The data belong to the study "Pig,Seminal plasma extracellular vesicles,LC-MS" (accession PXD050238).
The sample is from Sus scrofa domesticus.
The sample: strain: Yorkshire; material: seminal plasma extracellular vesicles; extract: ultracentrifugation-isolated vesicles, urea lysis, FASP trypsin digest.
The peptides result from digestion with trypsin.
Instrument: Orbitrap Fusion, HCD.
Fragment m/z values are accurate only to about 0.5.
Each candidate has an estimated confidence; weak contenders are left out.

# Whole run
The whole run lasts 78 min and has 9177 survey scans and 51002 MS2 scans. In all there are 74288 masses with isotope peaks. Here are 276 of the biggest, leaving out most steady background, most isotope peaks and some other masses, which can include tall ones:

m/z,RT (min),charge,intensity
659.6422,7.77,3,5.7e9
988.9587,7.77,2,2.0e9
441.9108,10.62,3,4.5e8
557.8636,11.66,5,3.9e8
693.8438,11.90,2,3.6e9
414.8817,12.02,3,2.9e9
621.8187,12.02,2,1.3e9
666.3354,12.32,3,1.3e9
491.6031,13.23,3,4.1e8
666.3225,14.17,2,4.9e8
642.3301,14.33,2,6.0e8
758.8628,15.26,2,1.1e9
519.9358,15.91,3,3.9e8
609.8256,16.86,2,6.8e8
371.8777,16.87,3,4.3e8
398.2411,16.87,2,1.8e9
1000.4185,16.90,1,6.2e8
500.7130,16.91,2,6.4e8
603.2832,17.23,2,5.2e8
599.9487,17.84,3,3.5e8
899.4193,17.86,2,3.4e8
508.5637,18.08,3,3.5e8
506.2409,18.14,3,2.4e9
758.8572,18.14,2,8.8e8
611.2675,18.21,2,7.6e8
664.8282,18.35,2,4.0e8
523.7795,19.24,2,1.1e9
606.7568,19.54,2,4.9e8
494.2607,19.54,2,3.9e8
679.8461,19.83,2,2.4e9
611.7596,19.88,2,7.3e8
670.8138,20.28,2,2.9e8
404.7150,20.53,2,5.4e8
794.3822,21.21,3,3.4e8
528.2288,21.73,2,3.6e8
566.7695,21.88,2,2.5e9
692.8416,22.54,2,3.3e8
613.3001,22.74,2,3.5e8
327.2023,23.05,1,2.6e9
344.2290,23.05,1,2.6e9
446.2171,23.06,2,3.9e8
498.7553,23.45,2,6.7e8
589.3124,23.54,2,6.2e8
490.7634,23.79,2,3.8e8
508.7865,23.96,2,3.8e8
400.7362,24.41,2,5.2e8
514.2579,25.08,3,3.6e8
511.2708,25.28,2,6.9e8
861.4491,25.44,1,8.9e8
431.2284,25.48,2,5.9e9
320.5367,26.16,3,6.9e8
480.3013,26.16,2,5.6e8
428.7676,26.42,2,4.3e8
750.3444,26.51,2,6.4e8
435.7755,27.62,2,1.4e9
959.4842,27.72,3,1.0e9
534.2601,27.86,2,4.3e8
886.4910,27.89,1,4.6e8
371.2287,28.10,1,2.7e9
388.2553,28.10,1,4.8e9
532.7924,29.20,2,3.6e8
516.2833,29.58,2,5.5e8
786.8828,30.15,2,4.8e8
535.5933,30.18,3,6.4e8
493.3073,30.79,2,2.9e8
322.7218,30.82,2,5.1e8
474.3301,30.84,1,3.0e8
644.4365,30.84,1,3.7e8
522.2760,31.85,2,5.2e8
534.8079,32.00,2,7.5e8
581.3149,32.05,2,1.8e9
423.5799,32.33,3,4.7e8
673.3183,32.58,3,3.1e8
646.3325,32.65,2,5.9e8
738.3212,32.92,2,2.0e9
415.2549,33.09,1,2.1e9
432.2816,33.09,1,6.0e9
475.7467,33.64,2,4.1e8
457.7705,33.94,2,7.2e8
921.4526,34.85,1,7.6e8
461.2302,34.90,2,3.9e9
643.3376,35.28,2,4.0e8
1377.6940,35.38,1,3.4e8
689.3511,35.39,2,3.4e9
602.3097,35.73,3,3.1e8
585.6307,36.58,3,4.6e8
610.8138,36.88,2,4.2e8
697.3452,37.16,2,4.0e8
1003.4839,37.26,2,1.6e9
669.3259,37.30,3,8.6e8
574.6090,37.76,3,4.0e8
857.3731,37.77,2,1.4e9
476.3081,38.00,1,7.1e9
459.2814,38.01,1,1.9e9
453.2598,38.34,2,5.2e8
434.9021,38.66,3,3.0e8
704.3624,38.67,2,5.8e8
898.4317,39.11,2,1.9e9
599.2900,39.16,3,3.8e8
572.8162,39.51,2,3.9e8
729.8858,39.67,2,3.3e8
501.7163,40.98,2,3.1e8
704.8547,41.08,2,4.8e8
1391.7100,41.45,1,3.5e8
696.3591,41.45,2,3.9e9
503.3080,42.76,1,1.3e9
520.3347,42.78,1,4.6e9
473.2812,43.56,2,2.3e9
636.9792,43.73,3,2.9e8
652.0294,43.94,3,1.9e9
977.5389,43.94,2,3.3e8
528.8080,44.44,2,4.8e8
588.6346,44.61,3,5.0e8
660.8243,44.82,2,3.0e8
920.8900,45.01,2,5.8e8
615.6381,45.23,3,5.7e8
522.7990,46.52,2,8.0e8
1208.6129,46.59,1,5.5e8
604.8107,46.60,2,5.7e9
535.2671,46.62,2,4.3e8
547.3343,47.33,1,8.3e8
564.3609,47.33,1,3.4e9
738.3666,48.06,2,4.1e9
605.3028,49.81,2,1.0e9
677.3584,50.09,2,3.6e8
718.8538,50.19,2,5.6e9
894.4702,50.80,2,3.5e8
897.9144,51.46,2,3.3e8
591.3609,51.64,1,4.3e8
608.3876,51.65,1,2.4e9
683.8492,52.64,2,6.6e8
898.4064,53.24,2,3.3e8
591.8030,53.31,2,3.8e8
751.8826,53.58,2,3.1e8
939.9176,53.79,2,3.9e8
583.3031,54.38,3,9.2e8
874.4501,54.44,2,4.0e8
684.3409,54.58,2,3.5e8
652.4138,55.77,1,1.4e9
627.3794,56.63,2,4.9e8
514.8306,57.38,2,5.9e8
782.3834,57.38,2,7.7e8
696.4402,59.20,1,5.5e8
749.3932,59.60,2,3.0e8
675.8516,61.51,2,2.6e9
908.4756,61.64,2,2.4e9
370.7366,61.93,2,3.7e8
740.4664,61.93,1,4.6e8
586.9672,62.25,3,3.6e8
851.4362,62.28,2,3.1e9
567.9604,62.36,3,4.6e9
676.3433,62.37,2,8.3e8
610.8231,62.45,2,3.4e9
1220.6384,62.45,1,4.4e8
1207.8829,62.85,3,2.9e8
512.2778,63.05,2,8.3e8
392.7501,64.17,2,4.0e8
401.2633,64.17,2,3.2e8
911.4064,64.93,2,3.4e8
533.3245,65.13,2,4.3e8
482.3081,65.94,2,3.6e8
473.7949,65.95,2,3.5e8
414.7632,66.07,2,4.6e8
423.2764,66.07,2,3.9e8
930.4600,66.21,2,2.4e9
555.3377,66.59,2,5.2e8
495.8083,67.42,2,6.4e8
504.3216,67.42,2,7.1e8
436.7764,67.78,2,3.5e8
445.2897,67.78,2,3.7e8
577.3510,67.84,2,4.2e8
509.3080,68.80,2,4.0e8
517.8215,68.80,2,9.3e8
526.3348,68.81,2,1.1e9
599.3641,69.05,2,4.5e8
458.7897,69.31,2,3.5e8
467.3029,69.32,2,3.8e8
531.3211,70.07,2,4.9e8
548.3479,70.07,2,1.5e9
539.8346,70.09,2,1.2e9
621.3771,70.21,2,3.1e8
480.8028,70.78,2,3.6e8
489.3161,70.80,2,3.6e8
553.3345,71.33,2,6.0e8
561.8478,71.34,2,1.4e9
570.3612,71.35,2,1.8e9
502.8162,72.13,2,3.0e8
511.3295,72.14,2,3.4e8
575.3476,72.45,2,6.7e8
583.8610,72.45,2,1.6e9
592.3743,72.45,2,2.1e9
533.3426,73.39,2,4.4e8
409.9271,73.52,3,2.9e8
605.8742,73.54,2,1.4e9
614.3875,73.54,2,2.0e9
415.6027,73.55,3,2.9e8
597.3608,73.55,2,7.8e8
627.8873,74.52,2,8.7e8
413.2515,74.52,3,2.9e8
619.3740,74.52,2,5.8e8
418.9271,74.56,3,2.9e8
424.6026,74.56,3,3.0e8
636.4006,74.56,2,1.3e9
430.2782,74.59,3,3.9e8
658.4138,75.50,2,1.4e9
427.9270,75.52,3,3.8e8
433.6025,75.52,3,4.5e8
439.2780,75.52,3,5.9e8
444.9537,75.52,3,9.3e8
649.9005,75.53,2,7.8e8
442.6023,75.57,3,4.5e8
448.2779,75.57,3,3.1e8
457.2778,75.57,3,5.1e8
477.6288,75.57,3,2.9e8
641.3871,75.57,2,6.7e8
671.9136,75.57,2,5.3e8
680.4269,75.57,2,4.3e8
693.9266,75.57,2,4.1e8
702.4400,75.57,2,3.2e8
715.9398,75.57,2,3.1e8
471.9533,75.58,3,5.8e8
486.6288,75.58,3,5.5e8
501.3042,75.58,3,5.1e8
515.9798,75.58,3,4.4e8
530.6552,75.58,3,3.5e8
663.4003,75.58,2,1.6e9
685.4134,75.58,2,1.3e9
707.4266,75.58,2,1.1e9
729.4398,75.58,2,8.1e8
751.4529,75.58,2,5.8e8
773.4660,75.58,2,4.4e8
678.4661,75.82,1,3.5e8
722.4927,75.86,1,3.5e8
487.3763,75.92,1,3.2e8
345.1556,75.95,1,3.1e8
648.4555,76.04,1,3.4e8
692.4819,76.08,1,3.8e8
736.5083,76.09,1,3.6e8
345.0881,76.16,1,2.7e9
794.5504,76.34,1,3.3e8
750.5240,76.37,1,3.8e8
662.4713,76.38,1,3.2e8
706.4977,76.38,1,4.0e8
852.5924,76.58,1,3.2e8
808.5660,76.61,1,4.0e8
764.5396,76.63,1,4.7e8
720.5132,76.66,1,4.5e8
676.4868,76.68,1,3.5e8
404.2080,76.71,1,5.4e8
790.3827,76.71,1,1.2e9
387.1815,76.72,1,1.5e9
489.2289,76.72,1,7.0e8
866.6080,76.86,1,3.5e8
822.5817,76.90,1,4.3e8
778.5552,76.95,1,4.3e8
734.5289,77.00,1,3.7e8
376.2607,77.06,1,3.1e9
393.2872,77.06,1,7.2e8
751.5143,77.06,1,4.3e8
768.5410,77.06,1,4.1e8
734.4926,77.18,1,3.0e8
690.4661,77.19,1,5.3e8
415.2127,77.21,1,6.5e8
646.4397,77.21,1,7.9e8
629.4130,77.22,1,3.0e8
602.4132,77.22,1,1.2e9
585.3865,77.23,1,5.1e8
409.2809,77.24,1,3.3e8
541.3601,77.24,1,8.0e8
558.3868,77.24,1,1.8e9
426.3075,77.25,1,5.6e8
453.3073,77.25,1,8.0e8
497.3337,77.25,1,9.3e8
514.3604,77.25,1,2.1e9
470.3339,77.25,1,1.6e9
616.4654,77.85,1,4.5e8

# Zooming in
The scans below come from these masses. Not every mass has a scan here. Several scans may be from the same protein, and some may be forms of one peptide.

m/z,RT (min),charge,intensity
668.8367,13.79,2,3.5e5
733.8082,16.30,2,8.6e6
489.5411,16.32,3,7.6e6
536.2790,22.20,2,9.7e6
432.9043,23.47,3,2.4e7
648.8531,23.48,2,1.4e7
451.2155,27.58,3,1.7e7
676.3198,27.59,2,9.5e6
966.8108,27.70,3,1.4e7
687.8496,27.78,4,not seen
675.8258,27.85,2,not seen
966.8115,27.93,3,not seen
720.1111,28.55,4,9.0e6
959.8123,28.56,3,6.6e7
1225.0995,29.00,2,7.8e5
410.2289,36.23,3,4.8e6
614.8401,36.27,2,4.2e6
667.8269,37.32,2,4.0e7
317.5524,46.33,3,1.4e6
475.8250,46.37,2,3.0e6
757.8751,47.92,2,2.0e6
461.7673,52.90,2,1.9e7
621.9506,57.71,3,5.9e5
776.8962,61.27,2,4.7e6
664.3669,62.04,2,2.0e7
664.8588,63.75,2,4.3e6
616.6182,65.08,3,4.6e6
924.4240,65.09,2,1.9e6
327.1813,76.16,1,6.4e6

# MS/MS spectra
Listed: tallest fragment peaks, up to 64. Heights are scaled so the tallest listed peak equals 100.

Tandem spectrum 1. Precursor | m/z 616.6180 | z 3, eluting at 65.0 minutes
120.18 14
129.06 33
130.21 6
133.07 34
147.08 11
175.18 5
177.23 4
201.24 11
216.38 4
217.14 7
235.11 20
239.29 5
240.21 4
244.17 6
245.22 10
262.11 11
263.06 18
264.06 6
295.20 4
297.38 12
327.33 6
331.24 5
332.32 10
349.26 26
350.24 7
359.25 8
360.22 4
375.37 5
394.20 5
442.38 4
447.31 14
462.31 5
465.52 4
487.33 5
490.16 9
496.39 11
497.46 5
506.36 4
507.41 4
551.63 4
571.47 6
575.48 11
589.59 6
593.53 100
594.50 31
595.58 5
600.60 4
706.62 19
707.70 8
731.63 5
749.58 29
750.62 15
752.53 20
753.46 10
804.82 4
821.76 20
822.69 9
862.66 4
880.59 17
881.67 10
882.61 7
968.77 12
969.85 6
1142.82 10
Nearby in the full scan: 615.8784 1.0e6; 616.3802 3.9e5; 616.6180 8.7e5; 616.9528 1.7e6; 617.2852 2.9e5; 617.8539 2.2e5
Proposed peptide: DFKPTC[Carbamidomethyl]MFDIPFSDK
Reliability: firm, 99%
Protein: ADAM metallopeptidase domain 7 (A0A8D1N3J4)
Explained peaks:
- imm. F, 120.18
- y(1), 147.08
- y(2), 262.11
- y(5)^2, 297.38
- y(3)-NH3, 332.32
- y(3), 349.26
- y(3)+i, 350.24
- b(6)^2, 375.37
- y(4), 496.39
- y(4)+i, 497.46
- b(5)-H2O, 571.47
- y(5)-H2O, 575.48
- b(5), 589.59
- y(5), 593.53
- y(5)+i, 594.50
- y(6), 706.62
- y(6)+i, 707.70
- b(6)-H2O, 731.63
- b(6), 749.58
- y(7), 821.76
- y(7)+i, 822.69
- b(7)-H2O, 862.66
- b(7), 880.59
- b(7)+i, 881.67
- y(8), 968.77
- y(8)+i, 969.85
- b(9), 1142.82

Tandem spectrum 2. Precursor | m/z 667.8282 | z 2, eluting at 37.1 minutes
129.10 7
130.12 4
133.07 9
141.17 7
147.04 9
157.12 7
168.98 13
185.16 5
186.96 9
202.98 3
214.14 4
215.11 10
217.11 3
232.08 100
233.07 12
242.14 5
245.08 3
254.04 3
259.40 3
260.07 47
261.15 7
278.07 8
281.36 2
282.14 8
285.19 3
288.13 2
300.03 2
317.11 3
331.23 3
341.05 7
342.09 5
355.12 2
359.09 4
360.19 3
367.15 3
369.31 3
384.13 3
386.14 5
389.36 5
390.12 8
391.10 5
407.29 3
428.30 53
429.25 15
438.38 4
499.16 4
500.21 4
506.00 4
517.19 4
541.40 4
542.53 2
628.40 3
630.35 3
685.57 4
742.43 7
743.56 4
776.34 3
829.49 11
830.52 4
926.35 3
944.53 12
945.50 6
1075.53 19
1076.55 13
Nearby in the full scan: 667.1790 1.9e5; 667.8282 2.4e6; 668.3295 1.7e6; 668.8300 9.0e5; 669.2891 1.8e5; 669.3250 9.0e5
Proposed peptide: C[Carbamidomethyl]VMDSGGSIPALK
Reliability: firm, 99%
Protein: ADAM metallopeptidase domain 7 (A0A8D1N3J4)
Explained peaks:
- y(1)-H2O, 129.10
- a(1), 133.07
- y(1), 147.04
- a(2), 232.08
- b(2), 260.07
- y(3), 331.23
- b(3), 391.10
- y(4), 428.30
- y(4)+i, 429.25
- y(5), 541.40
- y(6), 628.40
- y(8), 742.43
- y(8)+i, 743.56
- b(8)-H2O, 776.34
- y(9), 829.49
- y(9)+i, 830.52
- y(10), 944.53
- y(10)+i, 945.50
- y(11), 1075.53
- y(11)+i, 1076.55

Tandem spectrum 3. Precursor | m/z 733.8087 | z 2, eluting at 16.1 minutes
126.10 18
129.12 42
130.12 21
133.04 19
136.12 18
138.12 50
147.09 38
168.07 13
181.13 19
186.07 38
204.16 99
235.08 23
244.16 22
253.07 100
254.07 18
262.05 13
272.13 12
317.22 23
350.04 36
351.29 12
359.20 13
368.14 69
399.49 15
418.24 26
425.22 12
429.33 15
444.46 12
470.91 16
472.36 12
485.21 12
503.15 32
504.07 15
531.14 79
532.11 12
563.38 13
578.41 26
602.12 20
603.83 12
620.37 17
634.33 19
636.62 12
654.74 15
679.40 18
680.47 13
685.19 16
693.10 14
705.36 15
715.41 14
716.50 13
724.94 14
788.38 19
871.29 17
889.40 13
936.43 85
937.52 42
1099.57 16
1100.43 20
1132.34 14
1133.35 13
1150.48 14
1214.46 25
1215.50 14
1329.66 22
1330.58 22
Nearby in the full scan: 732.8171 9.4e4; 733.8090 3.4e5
Proposed peptide: HDDYPC[Carbamidomethyl]TC[Carbamidomethyl]TLGK
Reliability: firm, 99%
Protein: ADAM metallopeptidase domain 7 (A0A8D1N3J4)
Explained peaks:
- y(1)-H2O, 129.12
- imm. Y, 136.12
- y(1), 147.09
- y(2)-H2O, 186.07
- y(2), 204.16
- b(2)-H2O, 235.08
- b(2), 253.07
- y(3), 317.22
- b(3)-H2O, 350.04
- b(3), 368.14
- y(4), 418.24
- a(4), 503.15
- b(4), 531.14
- b(4)+i, 532.11
- y(5), 578.41
- y(6), 679.40
- prec-H2O^2, 724.94
- b(6), 788.38
- b(7)-H2O, 871.29
- b(7), 889.40
- y(8), 936.43
- y(8)+i, 937.52
- y(9), 1099.57
- b(9)-H2O, 1132.34
- b(9), 1150.48
- y(10), 1214.46
- y(10)+i, 1215.50
- y(11), 1329.66
- y(11)+i, 1330.58

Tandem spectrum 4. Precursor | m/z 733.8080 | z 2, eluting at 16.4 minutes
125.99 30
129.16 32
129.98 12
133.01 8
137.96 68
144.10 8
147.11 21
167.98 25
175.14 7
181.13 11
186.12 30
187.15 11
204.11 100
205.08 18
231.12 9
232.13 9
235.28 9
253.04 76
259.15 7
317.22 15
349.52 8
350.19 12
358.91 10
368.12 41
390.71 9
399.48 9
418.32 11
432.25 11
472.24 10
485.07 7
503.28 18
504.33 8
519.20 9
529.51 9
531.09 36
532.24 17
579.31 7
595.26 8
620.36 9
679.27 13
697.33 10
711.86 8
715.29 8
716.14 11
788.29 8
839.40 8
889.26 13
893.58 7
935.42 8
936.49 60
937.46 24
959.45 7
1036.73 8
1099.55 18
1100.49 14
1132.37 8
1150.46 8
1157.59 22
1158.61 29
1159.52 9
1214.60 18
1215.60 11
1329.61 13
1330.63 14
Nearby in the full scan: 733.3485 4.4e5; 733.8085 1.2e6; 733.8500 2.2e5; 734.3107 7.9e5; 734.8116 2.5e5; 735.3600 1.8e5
The same precursor as scan 3 and at about the same time. Recurring here: scan 3's y(2), y(3), y(4), y(6), y(8), y(9), y(10) and y(11).
Proposed peptide: HDDYPC[Carbamidomethyl]TC[Carbamidomethyl]TLGK
Reliability: firm, 99%
Protein: ADAM metallopeptidase domain 7 (A0A8D1N3J4)
Explained peaks:
- y(1)-H2O, 129.16
- y(1), 147.11
- y(2)-H2O, 186.12
- y(2), 204.11
- b(2)-H2O, 235.28
- b(2), 253.04
- y(3), 317.22
- b(3)-H2O, 350.19
- b(3), 368.12
- y(4), 418.32
- a(4), 503.28
- b(4), 531.09
- b(4)+i, 532.24
- y(6), 679.27
- b(6), 788.29
- y(7), 839.40
- b(7), 889.26
- y(8), 936.49
- y(8)+i, 937.46
- y(9), 1099.55
- y(9)+i, 1100.49
- b(9)-H2O, 1132.37
- b(9), 1150.46
- y(10), 1214.60
- y(10)+i, 1215.60
- y(11), 1329.61

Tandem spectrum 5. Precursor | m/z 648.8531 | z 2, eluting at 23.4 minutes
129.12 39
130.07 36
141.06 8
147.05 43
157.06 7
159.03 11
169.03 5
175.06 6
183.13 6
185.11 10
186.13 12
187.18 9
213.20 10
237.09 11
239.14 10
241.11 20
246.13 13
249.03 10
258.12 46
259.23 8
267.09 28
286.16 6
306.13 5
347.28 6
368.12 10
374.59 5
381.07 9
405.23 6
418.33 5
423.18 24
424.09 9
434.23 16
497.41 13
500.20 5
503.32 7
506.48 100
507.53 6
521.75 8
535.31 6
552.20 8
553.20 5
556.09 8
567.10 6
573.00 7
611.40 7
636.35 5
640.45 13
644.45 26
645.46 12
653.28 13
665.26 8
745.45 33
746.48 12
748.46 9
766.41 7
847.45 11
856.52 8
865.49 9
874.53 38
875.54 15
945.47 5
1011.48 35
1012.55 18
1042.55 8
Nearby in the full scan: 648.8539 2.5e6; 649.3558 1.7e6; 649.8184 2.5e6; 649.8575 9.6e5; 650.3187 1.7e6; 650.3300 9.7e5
Proposed peptide: WVHETPISTVK
Reliability: firm, 99%
Protein: Epididymal secretory glutathione peroxidase (GPX5, O18994)
Explained peaks:
- y(1)-H2O, 129.12
- y(1), 147.05
- y(2), 246.13
- a(2), 258.12
- b(2), 286.16
- y(3), 347.28
- b(3)-H2O, 405.23
- b(3), 423.18
- b(3)+i, 424.09
- y(4), 434.23
- y(9)-H2O^2, 497.41
- y(9)^2, 506.48
- b(4), 552.20
- y(10)^2, 556.09
- y(6), 644.45
- y(6)+i, 645.46
- b(5), 653.28
- y(7), 745.45
- y(7)+i, 746.48
- y(8), 874.53
- y(8)+i, 875.54
- y(9), 1011.48
- y(9)+i, 1012.55

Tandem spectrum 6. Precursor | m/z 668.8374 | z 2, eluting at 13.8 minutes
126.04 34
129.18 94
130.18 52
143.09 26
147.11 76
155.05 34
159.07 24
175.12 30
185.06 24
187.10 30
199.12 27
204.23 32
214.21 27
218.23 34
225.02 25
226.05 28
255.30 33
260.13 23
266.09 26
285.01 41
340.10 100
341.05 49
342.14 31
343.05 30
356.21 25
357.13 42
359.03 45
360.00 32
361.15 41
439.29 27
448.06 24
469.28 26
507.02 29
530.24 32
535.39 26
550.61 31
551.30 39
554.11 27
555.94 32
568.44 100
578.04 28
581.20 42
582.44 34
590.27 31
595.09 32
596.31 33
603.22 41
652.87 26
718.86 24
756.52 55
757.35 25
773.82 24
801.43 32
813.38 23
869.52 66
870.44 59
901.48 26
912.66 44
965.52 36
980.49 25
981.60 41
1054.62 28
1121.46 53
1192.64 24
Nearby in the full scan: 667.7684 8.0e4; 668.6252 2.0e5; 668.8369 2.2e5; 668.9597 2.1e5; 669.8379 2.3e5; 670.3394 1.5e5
Proposed peptide: MAHQLGHNLGMK
Reliability: good, 95%
Protein: ADAM metallopeptidase domain 7 (A0A8D1N3J4)
Explained peaks:
- y(1)-H2O, 129.18
- y(1), 147.11
- a(2), 175.12
- b(2)-H2O, 185.06
- y(2)-H2O, 260.13
- b(3), 340.10
- y(4), 448.06
- b(5), 581.20
- y(11)^2, 603.22
- y(7), 756.52
- y(8), 869.52
- y(9)-NH3, 980.49

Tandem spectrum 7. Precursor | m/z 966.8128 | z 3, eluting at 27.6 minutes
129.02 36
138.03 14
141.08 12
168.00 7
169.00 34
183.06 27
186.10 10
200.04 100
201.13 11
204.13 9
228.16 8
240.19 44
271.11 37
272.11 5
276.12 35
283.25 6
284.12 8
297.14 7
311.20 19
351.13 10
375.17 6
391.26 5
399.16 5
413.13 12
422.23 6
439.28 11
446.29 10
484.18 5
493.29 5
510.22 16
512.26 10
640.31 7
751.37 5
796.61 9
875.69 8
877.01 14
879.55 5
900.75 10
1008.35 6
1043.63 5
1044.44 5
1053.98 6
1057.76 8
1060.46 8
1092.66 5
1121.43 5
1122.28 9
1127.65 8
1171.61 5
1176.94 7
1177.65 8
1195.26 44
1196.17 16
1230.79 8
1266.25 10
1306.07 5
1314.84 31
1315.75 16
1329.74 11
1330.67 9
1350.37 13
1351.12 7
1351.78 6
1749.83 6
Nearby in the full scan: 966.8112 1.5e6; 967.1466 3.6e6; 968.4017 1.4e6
Proposed peptide: unidentified

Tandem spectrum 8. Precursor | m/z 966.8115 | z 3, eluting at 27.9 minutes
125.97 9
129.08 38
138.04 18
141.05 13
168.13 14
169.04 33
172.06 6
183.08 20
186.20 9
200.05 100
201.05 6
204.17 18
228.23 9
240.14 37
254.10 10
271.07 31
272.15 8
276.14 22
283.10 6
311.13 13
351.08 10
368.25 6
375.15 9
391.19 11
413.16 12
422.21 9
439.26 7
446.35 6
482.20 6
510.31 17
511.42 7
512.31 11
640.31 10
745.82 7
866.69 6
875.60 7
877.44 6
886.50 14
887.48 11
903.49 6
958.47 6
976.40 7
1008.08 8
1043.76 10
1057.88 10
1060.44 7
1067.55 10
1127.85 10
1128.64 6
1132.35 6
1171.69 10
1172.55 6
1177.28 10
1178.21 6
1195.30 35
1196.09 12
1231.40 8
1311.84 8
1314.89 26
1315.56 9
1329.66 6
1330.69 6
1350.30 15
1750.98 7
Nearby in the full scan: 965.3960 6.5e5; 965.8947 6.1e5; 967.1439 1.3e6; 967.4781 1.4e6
Proposed peptide: AQAPAAPADEVKPAETPAANSDQTVAVKE and a sodium ion in place of a proton (+21.982 Da), position not fixed by the fragments
Reliability: tentative, 40%
Protein: Brain abundant membrane attached signal protein 1 (BASP1, A0A8D0PSH7), if the peptide is right
Explained peaks:
- a(2), 172.06
- b(2)-NH3, 183.08
- b(2), 200.05
- b(3)-NH3, 254.10
- b(3), 271.07
- y(2), 276.14
- b(4)-NH3, 351.08
- b(4), 368.25
- y(3), 375.15
- b(5)-NH3, 422.21
- b(5), 439.26
- y(4), 446.35
- a(6), 482.20
- b(6), 510.31
- b(6)+i, 511.42
- y(9)-H2O, 958.47
- y(9), 976.40
- b(12), 1171.69
- b(12)+i, 1172.55
- y(23)^2, 1195.30
- y(26)^2, 1314.89
- y(13), 1329.66
- y(13)+i, 1330.69
- y(27)^2, 1350.30

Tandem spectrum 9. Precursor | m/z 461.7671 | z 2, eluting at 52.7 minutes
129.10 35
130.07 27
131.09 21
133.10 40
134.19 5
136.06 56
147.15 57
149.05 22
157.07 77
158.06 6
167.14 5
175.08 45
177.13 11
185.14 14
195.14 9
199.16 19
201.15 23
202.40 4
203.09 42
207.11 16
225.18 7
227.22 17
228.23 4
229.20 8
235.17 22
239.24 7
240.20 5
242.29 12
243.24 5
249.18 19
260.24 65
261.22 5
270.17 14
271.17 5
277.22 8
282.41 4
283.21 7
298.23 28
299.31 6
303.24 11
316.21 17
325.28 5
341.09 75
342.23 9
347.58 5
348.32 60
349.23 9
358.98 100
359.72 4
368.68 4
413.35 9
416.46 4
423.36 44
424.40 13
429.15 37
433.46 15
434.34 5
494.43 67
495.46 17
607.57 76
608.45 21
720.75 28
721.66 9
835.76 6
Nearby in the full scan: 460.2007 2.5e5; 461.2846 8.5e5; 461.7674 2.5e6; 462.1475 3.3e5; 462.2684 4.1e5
Proposed peptide: SDILAYLK
Reliability: firm, 99%
Protein: Epididymal secretory glutathione peroxidase (GPX5, O18994)
Explained peaks:
- y(1)-H2O, 129.10
- imm. Y, 136.06
- y(1), 147.15
- a(2), 175.08
- b(2)-H2O, 185.14
- b(2), 203.09
- y(2)-H2O, 242.29
- y(2), 260.24
- b(3)-H2O, 298.23
- b(3), 316.21
- y(3), 423.36
- y(3)+i, 424.40
- b(4), 429.15
- y(4), 494.43
- y(4)+i, 495.46
- y(5), 607.57
- y(5)+i, 608.45
- y(6), 720.75
- y(6)+i, 721.66

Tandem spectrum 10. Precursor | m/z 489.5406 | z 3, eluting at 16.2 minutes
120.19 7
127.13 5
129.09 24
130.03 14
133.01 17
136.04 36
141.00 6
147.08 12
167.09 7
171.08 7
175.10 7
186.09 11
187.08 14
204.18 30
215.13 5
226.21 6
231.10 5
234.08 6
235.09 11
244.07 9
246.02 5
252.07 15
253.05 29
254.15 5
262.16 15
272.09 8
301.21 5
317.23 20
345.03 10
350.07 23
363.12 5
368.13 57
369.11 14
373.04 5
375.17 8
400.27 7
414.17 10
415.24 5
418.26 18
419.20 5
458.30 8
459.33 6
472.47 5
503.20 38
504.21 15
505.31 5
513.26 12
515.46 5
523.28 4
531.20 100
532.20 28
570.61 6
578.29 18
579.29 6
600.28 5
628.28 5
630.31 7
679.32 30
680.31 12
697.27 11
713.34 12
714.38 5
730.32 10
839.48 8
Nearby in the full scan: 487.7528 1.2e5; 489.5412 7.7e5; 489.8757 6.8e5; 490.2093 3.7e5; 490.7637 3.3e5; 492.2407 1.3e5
Same neutral mass as scan 4, in a different charge state and at about the same time. The peaks in common include scan 4's b(3), b(4), y(1), y(2), y(3), y(4), y(6) and y(7).
Proposed peptide: HDDYPC[Carbamidomethyl]TC[Carbamidomethyl]TLGK
Reliability: firm, 99%
Protein: ADAM metallopeptidase domain 7 (A0A8D1N3J4)
Explained peaks:
- b(2)^2, 127.13
- y(1)-H2O, 129.09
- imm. Y, 136.04
- y(1), 147.08
- y(2)-H2O, 186.09
- y(2)-NH3, 187.08
- y(2), 204.18
- b(2)-H2O, 235.09
- b(2), 253.05
- y(3), 317.23
- b(3)-H2O, 350.07
- b(3), 368.13
- b(3)+i, 369.11
- y(4)-H2O, 400.27
- y(4), 418.26
- y(4)+i, 419.20
- a(4), 503.20
- b(4)-H2O, 513.26
- b(4), 531.20
- b(4)+i, 532.20
- y(5), 578.29
- y(5)+i, 579.29
- a(5), 600.28
- b(5), 628.28
- y(6), 679.32
- y(6)+i, 680.31
- y(7), 839.48

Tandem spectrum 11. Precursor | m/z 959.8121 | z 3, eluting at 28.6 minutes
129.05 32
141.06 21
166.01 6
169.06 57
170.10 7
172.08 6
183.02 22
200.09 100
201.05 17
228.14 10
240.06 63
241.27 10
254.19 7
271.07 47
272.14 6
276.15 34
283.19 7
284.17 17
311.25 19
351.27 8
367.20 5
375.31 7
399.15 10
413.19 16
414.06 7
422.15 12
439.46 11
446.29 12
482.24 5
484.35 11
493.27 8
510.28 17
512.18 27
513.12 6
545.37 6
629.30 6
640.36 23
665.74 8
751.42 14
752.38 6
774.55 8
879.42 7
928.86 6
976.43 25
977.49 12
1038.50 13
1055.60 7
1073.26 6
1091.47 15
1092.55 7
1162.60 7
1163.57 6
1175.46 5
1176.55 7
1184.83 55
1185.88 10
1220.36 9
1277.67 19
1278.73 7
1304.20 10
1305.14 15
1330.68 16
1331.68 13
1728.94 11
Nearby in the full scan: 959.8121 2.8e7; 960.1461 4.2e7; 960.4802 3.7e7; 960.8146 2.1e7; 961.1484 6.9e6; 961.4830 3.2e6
Proposed peptide: AQAPAAPADEVKPAETPAAN[Deamidated]SDQTVAVKE
Reliability: good, 95%
Protein: Brain abundant membrane attached signal protein 1 (BASP1, A0A8D0PSH7)
Explained peaks:
- a(2), 172.08
- b(2)-NH3, 183.02
- b(2), 200.09
- b(3)-NH3, 254.19
- b(3), 271.07
- y(2), 276.15
- b(4)-NH3, 351.27
- y(3), 375.31
- b(5)-NH3, 422.15
- y(4), 446.29
- a(6), 482.24
- b(6)-NH3, 493.27
- b(6), 510.28
- y(5), 545.37
- y(6)-NH3, 629.30
- y(13)^2, 665.74
- y(18)^2, 928.86
- y(9), 976.43
- y(9)+i, 977.49
- y(10), 1091.47
- y(10)+i, 1092.55
- y(11), 1162.60
- y(11)+i, 1163.57
- y(23)^2, 1184.83
- y(24)^2, 1220.36
- y(26)^2, 1304.20
- y(13), 1330.68
- y(13)+i, 1331.68
- y(17), 1728.94

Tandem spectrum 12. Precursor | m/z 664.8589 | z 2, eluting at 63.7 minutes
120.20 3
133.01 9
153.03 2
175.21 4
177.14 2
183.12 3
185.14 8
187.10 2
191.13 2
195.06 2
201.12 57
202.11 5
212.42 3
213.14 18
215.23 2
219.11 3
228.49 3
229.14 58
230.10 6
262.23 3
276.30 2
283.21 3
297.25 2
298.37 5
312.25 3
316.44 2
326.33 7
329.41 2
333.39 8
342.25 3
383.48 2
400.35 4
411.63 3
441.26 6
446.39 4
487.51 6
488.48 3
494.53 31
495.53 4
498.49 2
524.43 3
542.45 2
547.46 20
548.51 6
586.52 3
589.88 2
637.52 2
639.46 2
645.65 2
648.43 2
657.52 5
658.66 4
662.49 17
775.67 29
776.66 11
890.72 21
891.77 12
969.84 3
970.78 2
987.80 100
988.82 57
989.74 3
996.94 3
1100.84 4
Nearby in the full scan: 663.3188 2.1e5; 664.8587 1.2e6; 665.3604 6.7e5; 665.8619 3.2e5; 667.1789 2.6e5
Proposed peptide: DLLPDLN[Deamidated]TIASR
Reliability: firm, 98%
Protein: ADAM metallopeptidase domain 7 (A0A8D1N3J4)
Explained peaks:
- y(1), 175.21
- a(2), 201.12
- b(2), 229.14
- y(2), 262.23
- y(3), 333.39
- b(3), 342.25
- y(4), 446.39
- y(9)^2, 494.53
- y(5), 547.46
- y(5)+i, 548.51
- a(6), 639.46
- y(6), 662.49
- y(7), 775.67
- y(7)+i, 776.66
- y(8), 890.72
- y(8)+i, 891.77
- y(9), 987.80
- y(9)+i, 988.82
- y(10), 1100.84

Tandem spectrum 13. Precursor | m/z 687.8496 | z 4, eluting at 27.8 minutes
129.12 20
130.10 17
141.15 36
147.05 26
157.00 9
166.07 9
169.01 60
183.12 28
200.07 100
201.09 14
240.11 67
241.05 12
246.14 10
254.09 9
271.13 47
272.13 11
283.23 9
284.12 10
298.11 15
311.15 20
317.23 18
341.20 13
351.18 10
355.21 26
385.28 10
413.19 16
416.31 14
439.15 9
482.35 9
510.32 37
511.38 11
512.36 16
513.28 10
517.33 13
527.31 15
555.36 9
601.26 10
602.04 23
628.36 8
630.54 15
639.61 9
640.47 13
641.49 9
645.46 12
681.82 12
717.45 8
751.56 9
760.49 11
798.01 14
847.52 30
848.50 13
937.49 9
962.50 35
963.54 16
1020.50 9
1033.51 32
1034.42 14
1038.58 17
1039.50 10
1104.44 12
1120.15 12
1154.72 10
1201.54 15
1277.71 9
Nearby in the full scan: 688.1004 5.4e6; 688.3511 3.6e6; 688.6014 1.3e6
Against scan 11, the neutral mass is about 129.05 Da lighter. Recurring here: that scan's b(2), b(3) and b(6). Shifted by that mass: scan 11's y(2) to 147.05 (y(1) here), y(3) to 246.14 (y(2) here), y(4) to 317.23 (y(3) here), y(5) to 416.31 (y(4) here), y(9) to 847.52 (y(8) here).
Proposed peptide: AQAPAAPADEVKPAETPAAN[Deamidated]SDQTVAVK
Reliability: good, 95%
Protein: Brain abundant membrane attached signal protein 1 (BASP1, A0A8D0PSH7)
Explained peaks:
- y(1)-H2O, 129.12
- y(1), 147.05
- b(2)-NH3, 183.12
- b(2), 200.07
- y(2), 246.14
- b(3)-NH3, 254.09
- b(3), 271.13
- y(3), 317.23
- b(4)-NH3, 351.18
- y(4), 416.31
- b(5), 439.15
- b(6), 510.32
- b(6)+i, 511.38
- y(5), 517.33
- y(12)^2, 601.26
- y(6)-NH3, 628.36
- y(6), 645.46
- y(7), 760.49
- y(8), 847.52
- y(8)+i, 848.50
- y(9), 962.50
- y(9)+i, 963.54
- y(10), 1033.51
- y(10)+i, 1034.42
- y(11), 1104.44
- y(22)^2, 1120.15
- y(12), 1201.54

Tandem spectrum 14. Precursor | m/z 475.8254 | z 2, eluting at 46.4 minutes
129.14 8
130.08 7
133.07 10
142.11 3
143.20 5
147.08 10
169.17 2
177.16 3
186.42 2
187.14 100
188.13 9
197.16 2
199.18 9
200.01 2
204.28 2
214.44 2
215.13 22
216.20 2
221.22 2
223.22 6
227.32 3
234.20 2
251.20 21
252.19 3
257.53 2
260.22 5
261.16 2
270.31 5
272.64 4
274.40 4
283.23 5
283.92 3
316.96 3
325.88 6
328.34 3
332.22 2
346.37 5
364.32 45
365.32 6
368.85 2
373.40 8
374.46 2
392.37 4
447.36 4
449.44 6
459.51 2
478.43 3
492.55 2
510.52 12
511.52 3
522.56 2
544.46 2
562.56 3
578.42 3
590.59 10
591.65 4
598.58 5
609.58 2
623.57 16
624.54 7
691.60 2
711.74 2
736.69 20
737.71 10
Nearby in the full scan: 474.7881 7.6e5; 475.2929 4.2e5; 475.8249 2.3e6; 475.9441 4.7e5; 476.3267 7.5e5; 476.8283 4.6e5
Proposed peptide: TLILHLLK
Reliability: firm, 99%
Protein: ADAM metallopeptidase domain 7 (A0A8D1N3J4)
Explained peaks:
- y(1)-H2O, 129.14
- y(1), 147.08
- a(2), 187.14
- b(2), 215.13
- y(2), 260.22
- b(3), 328.34
- y(3), 373.40
- y(3)+i, 374.46
- y(4), 510.52
- y(4)+i, 511.52
- b(5), 578.42
- y(5), 623.57
- y(5)+i, 624.54
- b(6), 691.60
- y(6), 736.69
- y(6)+i, 737.71

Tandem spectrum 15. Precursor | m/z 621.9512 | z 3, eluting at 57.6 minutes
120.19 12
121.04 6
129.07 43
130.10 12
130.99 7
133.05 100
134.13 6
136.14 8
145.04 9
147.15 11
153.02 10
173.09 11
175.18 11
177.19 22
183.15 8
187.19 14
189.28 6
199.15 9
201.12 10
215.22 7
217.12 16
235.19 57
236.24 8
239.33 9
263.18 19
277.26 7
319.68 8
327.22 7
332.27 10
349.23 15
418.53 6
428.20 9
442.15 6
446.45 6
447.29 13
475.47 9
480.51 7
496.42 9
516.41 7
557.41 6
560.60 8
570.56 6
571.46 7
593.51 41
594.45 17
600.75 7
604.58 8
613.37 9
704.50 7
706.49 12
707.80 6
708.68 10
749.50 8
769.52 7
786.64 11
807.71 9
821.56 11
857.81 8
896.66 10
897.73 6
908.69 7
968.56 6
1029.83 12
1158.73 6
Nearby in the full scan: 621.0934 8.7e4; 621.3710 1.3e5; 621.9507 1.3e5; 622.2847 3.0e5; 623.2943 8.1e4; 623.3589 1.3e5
Against scan 1, the neutral mass is about 16.00 Da heavier. Recurring here: scan 1's b(6), y(1), y(3), y(4), y(5), y(6), y(7) and y(8). Shifted by that mass: scan 1's b(7) to 896.66, b(9) to 1158.73.
Proposed peptide: DFKPTC[Carbamidomethyl]M[Oxidation]FDIPFSDK
Reliability: firm, 99%
Protein: ADAM metallopeptidase domain 7 (A0A8D1N3J4)
Explained peaks:
- imm. F, 120.19
- y(1)-H2O, 129.07
- y(1), 147.15
- y(3)^2, 175.18
- a(2), 235.19
- b(2), 263.18
- y(3)-NH3, 332.27
- y(3), 349.23
- y(4), 496.42
- y(5), 593.51
- y(5)+i, 594.45
- y(6), 706.49
- b(6), 749.50
- y(7), 821.56
- b(7), 896.66
- b(7)+i, 897.73
- y(8), 968.56
- b(9), 1158.73

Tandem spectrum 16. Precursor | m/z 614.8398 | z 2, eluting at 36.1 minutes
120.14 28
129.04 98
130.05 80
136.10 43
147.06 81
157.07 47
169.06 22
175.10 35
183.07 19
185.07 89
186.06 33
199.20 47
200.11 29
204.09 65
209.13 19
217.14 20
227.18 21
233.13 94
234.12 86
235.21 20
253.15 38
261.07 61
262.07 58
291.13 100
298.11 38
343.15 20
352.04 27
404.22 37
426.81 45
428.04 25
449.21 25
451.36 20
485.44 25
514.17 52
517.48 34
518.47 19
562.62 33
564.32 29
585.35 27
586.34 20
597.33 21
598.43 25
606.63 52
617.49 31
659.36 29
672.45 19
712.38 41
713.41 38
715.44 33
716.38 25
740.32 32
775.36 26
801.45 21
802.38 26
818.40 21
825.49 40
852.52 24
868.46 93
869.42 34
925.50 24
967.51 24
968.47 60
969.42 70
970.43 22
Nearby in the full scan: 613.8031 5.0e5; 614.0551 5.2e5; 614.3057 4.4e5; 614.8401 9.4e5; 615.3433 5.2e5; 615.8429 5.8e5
Proposed peptide: NFDHVVLLSGK
Reliability: firm, 99%
Protein: ADAM metallopeptidase domain 7 (A0A8D1N3J4)
Explained peaks:
- imm. F, 120.14
- y(1)-H2O, 129.04
- y(1), 147.06
- y(2), 204.09
- y(3), 291.13
- y(4), 404.22
- y(8)^2, 426.81
- b(4), 514.17
- y(5), 517.48
- b(6), 712.38
- y(7), 715.44
- b(7), 825.49
- y(8), 852.52
- y(9), 967.51

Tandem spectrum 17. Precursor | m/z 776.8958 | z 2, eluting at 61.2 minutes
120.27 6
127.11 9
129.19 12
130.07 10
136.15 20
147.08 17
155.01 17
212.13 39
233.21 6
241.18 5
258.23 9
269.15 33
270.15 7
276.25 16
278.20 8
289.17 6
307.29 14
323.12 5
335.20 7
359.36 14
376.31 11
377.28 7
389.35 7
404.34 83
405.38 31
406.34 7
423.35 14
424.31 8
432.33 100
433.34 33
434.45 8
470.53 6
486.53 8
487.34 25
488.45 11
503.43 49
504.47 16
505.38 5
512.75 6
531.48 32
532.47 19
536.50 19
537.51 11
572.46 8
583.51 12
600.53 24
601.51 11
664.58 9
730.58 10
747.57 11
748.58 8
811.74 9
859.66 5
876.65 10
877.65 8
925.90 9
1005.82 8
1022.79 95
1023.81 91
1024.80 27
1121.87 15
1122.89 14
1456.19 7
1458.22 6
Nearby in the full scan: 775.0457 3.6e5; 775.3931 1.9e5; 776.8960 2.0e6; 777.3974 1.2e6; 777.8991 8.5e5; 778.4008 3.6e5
Proposed peptide: PGGGYVPNFQLFEK
Reliability: firm, 99%
Protein: Epididymal secretory glutathione peroxidase (GPX5, O18994)
Explained peaks:
- imm. F, 120.27
- a(2), 127.11
- y(1)-H2O, 129.19
- imm. Y, 136.15
- y(1), 147.08
- b(2), 155.01
- b(3), 212.13
- a(4), 241.18
- y(2)-H2O, 258.23
- b(4), 269.15
- y(2), 276.25
- a(5), 404.34
- y(3), 423.35
- b(5), 432.33
- b(5)+i, 433.34
- b(6), 531.48
- y(4), 536.50
- y(5), 664.58
- y(6), 811.74
- y(8), 1022.79
- y(9), 1121.87

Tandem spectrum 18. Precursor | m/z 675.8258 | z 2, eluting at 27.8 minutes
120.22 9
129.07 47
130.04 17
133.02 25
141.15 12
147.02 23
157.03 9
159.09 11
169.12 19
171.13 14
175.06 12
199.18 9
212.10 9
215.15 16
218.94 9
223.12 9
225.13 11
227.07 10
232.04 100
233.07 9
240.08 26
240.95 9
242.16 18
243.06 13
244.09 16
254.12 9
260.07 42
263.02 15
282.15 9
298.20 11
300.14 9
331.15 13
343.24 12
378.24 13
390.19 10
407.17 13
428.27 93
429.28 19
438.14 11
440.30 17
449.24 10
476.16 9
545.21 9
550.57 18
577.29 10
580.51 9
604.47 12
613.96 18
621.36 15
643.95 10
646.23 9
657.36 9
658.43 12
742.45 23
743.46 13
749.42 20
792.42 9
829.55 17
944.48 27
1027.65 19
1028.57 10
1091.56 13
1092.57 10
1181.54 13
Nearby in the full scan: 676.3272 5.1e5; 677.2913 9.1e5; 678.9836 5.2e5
Compared with scan 2, this peptide measures about 16.00 Da heavier. Recurring here: that scan's b(2), y(1), y(3), y(4), y(8), y(9) and y(10). Shifted by that mass: scan 2's b(3) to 407.17, y(11) to 1091.56.
Proposed peptide: C[Carbamidomethyl]VM[Oxidation]DSGGSIPALK
Reliability: firm, 99%
Protein: ADAM metallopeptidase domain 7 (A0A8D1N3J4)
Explained peaks:
- y(1)-H2O, 129.07
- a(1), 133.02
- y(1), 147.02
- a(2), 232.04
- y(2)-H2O or b(2)-H2O, 242.16
- b(2), 260.07
- y(3), 331.15
- y(7)^2, 343.24
- b(3), 407.17
- y(4), 428.27
- y(4)+i, 429.28
- y(8), 742.45
- y(8)+i, 743.46
- y(9), 829.55
- y(10), 944.48
- y(11), 1091.56
- y(11)+i, 1092.57

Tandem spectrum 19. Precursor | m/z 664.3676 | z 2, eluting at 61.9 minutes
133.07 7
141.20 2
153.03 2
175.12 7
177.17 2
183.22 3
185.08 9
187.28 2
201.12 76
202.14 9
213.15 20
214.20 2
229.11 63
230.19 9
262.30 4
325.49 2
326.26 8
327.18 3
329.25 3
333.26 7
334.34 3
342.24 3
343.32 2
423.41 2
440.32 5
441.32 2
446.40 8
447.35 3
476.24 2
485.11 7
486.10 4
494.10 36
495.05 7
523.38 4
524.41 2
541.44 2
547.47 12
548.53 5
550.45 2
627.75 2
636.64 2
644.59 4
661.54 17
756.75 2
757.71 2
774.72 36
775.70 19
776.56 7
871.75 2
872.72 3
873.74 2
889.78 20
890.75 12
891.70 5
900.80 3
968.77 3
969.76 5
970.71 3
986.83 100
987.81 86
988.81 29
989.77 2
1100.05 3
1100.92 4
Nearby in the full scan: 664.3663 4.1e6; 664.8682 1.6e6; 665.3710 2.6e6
Relative to scan 12, the neutral mass is about 0.98 Da lighter. Recurring here: that scan's b(2), b(3), y(1), y(2), y(3), y(4), y(5) and y(9)^2.
Proposed peptide: DLLPDLNTIASR
Reliability: firm, 99%
Protein: ADAM metallopeptidase domain 7 (A0A8D1N3J4)
Explained peaks:
- y(1), 175.12
- a(2), 201.12
- b(2), 229.11
- y(2), 262.30
- y(3), 333.26
- b(3), 342.24
- y(4), 446.40
- y(4)+i, 447.35
- y(9)^2, 494.10
- y(5), 547.47
- y(5)+i, 548.53
- y(10)^2, 550.45
- y(6)-NH3, 644.59
- y(6), 661.54
- y(7), 774.72
- y(7)+i, 775.70
- y(8)-NH3, 872.72
- y(8)-NH3+i, 873.74
- y(8), 889.78
- y(8)+i, 890.75
- y(9)-H2O, 968.77
- y(9)-NH3, 969.76
- y(9)-NH3+i, 970.71
- y(9), 986.83

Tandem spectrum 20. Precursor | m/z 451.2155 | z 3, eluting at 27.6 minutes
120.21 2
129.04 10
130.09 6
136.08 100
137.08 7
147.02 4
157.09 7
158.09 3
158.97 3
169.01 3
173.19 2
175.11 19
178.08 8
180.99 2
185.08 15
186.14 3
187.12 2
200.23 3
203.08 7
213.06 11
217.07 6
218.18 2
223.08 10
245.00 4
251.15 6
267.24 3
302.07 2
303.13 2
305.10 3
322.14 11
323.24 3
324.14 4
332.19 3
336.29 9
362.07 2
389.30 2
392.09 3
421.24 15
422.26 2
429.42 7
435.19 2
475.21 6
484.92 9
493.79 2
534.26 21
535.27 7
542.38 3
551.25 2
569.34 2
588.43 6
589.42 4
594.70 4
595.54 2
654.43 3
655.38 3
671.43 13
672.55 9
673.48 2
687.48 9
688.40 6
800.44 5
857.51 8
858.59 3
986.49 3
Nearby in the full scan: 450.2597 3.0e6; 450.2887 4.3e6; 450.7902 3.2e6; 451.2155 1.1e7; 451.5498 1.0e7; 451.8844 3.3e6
Proposed peptide: YSDEGEHLVFR
Reliability: firm, 99%
Protein: ADAM metallopeptidase domain 7 (A0A8D1N3J4)
Explained peaks:
- imm. F, 120.21
- imm. Y, 136.08
- y(1)-H2O, 157.09
- y(1), 175.11
- a(2), 223.08
- b(2), 251.15
- y(2), 322.14
- y(5)^2, 336.29
- y(3), 421.24
- y(3)+i, 422.26
- y(7)^2, 429.42
- y(8)-H2O^2, 484.92
- y(8)^2, 493.79
- y(4), 534.26
- y(4)+i, 535.27
- y(9)^2, 551.25
- y(5), 671.43
- y(6), 800.44
- y(7), 857.51
- y(7)+i, 858.59
- y(8), 986.49

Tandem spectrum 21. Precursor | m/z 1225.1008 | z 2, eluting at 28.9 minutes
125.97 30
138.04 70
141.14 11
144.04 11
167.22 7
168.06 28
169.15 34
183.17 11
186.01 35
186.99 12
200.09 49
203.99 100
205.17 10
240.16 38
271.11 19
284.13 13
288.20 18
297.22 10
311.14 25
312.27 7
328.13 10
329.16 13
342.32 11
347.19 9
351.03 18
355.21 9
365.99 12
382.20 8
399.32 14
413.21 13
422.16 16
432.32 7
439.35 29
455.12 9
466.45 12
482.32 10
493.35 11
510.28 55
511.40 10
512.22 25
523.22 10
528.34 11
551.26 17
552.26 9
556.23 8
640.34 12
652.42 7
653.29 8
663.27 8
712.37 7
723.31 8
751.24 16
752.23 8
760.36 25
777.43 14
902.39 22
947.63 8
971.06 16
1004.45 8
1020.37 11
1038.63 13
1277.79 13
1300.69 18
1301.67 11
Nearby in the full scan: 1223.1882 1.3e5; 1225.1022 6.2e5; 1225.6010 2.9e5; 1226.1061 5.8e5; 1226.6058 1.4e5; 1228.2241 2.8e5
Compared with scan 13, the neutral mass is about 299.18 Da lighter. Shared peaks include that scan's b(2), b(3), b(5) and b(6). Shifted by that mass: that scan's y(9) to 663.27 (y(6) here), y(12) to 902.39 (y(9) here).
Proposed peptide: AQAPAAPADEVKPAETPAANSDQTV
Reliability: good, 90%
Protein: Brain abundant membrane attached signal protein 1 (BASP1, A0A8D0PSH7)
Explained peaks:
- b(2)-NH3, 183.17
- b(2), 200.09
- b(3), 271.11
- y(3)-H2O, 329.16
- y(3), 347.19
- b(5)-NH3, 422.16
- b(5), 439.35
- a(6), 482.32
- b(6), 510.28
- b(6)+i, 511.40
- y(6), 663.27
- y(9), 902.39
- b(11)-NH3, 1004.45
- y(13) or b(14)-NH3, 1300.69

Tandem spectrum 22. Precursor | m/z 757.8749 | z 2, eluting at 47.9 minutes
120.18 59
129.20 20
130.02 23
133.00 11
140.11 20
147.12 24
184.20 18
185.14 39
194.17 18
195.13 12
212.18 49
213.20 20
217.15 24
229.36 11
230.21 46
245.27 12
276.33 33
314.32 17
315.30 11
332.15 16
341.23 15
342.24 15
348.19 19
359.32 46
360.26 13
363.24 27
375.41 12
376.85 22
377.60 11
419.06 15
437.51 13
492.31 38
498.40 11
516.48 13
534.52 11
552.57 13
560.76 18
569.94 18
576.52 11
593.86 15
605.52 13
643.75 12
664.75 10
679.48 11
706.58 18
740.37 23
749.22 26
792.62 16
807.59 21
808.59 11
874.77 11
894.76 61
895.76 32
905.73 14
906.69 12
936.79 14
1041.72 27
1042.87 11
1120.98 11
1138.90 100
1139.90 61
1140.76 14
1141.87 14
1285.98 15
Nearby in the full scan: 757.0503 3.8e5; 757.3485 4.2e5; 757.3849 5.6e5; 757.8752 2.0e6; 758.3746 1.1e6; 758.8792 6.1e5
Proposed peptide: QTFPFSTTIESEK
Reliability: firm, 99%
Protein: Small membrane A-kinase anchor protein (C15H2orf88, A0A8D0SAJ7)
Explained peaks:
- imm. F, 120.18
- y(1)-H2O, 129.20
- y(1), 147.12
- b(2)-H2O, 212.18
- b(2), 230.21
- y(2), 276.33
- b(3)-H2O, 359.32
- y(3), 363.24
- y(4), 492.31
- y(10)^2, 569.94
- y(5), 605.52
- y(11)^2, 643.75
- y(6), 706.58
- prec-H2O^2, 749.22
- b(7)-NH3, 792.62
- y(7), 807.59
- y(7)+i, 808.59
- y(8), 894.76
- y(8)+i, 895.76
- y(9), 1041.72
- y(9)+i, 1042.87
- y(10), 1138.90
- y(10)+i, 1139.90
- y(11), 1285.98

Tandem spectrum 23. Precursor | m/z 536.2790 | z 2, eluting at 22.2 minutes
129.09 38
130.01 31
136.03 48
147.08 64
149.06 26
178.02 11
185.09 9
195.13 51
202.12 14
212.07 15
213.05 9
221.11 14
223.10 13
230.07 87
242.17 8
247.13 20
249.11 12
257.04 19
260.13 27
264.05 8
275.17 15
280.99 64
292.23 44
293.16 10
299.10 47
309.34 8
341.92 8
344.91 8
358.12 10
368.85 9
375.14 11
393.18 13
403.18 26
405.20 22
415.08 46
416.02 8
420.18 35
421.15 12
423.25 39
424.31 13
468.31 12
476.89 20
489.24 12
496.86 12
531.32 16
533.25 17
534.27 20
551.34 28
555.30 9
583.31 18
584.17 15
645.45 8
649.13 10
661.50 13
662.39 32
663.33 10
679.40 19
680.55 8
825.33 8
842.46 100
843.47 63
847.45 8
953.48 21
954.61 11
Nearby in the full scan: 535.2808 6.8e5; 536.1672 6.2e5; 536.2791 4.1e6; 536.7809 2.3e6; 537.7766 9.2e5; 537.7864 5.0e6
Proposed peptide: TQYQQYLK
Reliability: firm, 99%
Protein: ADAM metallopeptidase domain 7 (A0A8D1N3J4)
Explained peaks:
- y(1)-H2O, 129.09
- imm. Y, 136.03
- y(1), 147.08
- a(2), 202.12
- b(2)-H2O, 212.07
- b(2), 230.07
- y(2)-H2O, 242.17
- y(2), 260.13
- b(3)-H2O, 375.14
- b(3), 393.18
- y(3)-H2O, 405.20
- y(3), 423.25
- y(3)+i, 424.31
- y(4)-NH3, 534.27
- y(4), 551.34
- y(5)-NH3, 662.39
- y(5)-NH3+i, 663.33
- y(5), 679.40
- y(5)+i, 680.55
- y(6), 842.46
- y(6)+i, 843.47
- y(7)-NH3, 953.48
- y(7)-NH3+i, 954.61

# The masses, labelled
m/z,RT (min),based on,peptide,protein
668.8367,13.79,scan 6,MAHQLGHNLGMK,ADAM metallopeptidase domain 7 (A0A8D1N3J4)
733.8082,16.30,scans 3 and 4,HDDYPC[Carbamidomethyl]TC[Carbamidomethyl]TLGK,ADAM metallopeptidase domain 7 (A0A8D1N3J4)
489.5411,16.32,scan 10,HDDYPC[Carbamidomethyl]TC[Carbamidomethyl]TLGK,ADAM metallopeptidase domain 7 (A0A8D1N3J4)
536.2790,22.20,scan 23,TQYQQYLK,ADAM metallopeptidase domain 7 (A0A8D1N3J4)
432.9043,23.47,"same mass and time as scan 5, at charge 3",WVHETPISTVK,GPX5
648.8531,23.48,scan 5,WVHETPISTVK,GPX5
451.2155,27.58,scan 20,YSDEGEHLVFR,ADAM metallopeptidase domain 7 (A0A8D1N3J4)
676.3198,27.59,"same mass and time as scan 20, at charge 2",YSDEGEHLVFR,ADAM metallopeptidase domain 7 (A0A8D1N3J4)
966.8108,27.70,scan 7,unlabelled,-
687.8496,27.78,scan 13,AQAPAAPADEVKPAETPAAN[Deamidated]SDQTVAVK,BASP1
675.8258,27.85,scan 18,C[Carbamidomethyl]VM[Oxidation]DSGGSIPALK,ADAM metallopeptidase domain 7 (A0A8D1N3J4)
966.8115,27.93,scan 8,AQAPAAPADEVKPAETPAANSDQTVAVKE with a sodium ion in place of a proton (+21.982 Da) (unlocalised) (only a guess),"BASP1, if the peptide is right"
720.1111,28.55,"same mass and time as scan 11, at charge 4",AQAPAAPADEVKPAETPAAN[Deamidated]SDQTVAVKE,BASP1
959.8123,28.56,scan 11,AQAPAAPADEVKPAETPAAN[Deamidated]SDQTVAVKE,BASP1
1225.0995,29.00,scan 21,AQAPAAPADEVKPAETPAANSDQTV,BASP1
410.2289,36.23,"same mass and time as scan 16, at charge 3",NFDHVVLLSGK,ADAM metallopeptidase domain 7 (A0A8D1N3J4)
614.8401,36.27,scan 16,NFDHVVLLSGK,ADAM metallopeptidase domain 7 (A0A8D1N3J4)
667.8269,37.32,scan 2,C[Carbamidomethyl]VMDSGGSIPALK,ADAM metallopeptidase domain 7 (A0A8D1N3J4)
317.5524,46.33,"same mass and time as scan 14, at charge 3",TLILHLLK,ADAM metallopeptidase domain 7 (A0A8D1N3J4)
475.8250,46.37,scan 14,TLILHLLK,ADAM metallopeptidase domain 7 (A0A8D1N3J4)
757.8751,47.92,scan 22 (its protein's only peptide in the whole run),QTFPFSTTIESEK,C15H2orf88 (rests on one peptide)
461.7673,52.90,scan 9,SDILAYLK,GPX5
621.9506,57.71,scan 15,DFKPTC[Carbamidomethyl]M[Oxidation]FDIPFSDK,ADAM metallopeptidase domain 7 (A0A8D1N3J4)
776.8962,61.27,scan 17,PGGGYVPNFQLFEK,GPX5
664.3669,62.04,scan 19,DLLPDLNTIASR,ADAM metallopeptidase domain 7 (A0A8D1N3J4)
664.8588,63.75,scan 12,DLLPDLN[Deamidated]TIASR,ADAM metallopeptidase domain 7 (A0A8D1N3J4)
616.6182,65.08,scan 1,DFKPTC[Carbamidomethyl]MFDIPFSDK,ADAM metallopeptidase domain 7 (A0A8D1N3J4)
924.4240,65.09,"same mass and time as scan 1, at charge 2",DFKPTC[Carbamidomethyl]MFDIPFSDK,ADAM metallopeptidase domain 7 (A0A8D1N3J4)
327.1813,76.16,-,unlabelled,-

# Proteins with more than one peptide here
- Scans 1, 2, 3, 4, 6, 10, 12, 14, 15, 16, 18, 19, 20 and 23: 9 peptides of ADAM metallopeptidase domain 7 (A0A8D1N3J4). These scans cover residues 69-76, 147-157, 283-293, 320-368 and 375-397 of its 790 residues.
- Scans 5, 9 and 17: 3 peptides of Epididymal secretory glutathione peroxidase (GPX5, O18994). These scans cover residues 122-135 and 196-214 of its 219 residues.
- Scans 11, 13 and 21: 3 peptides of Brain abundant membrane attached signal protein 1 (BASP1, A0A8D0PSH7). These scans cover residues 200-228 of its 228 residues. Scan 8 may belong here too.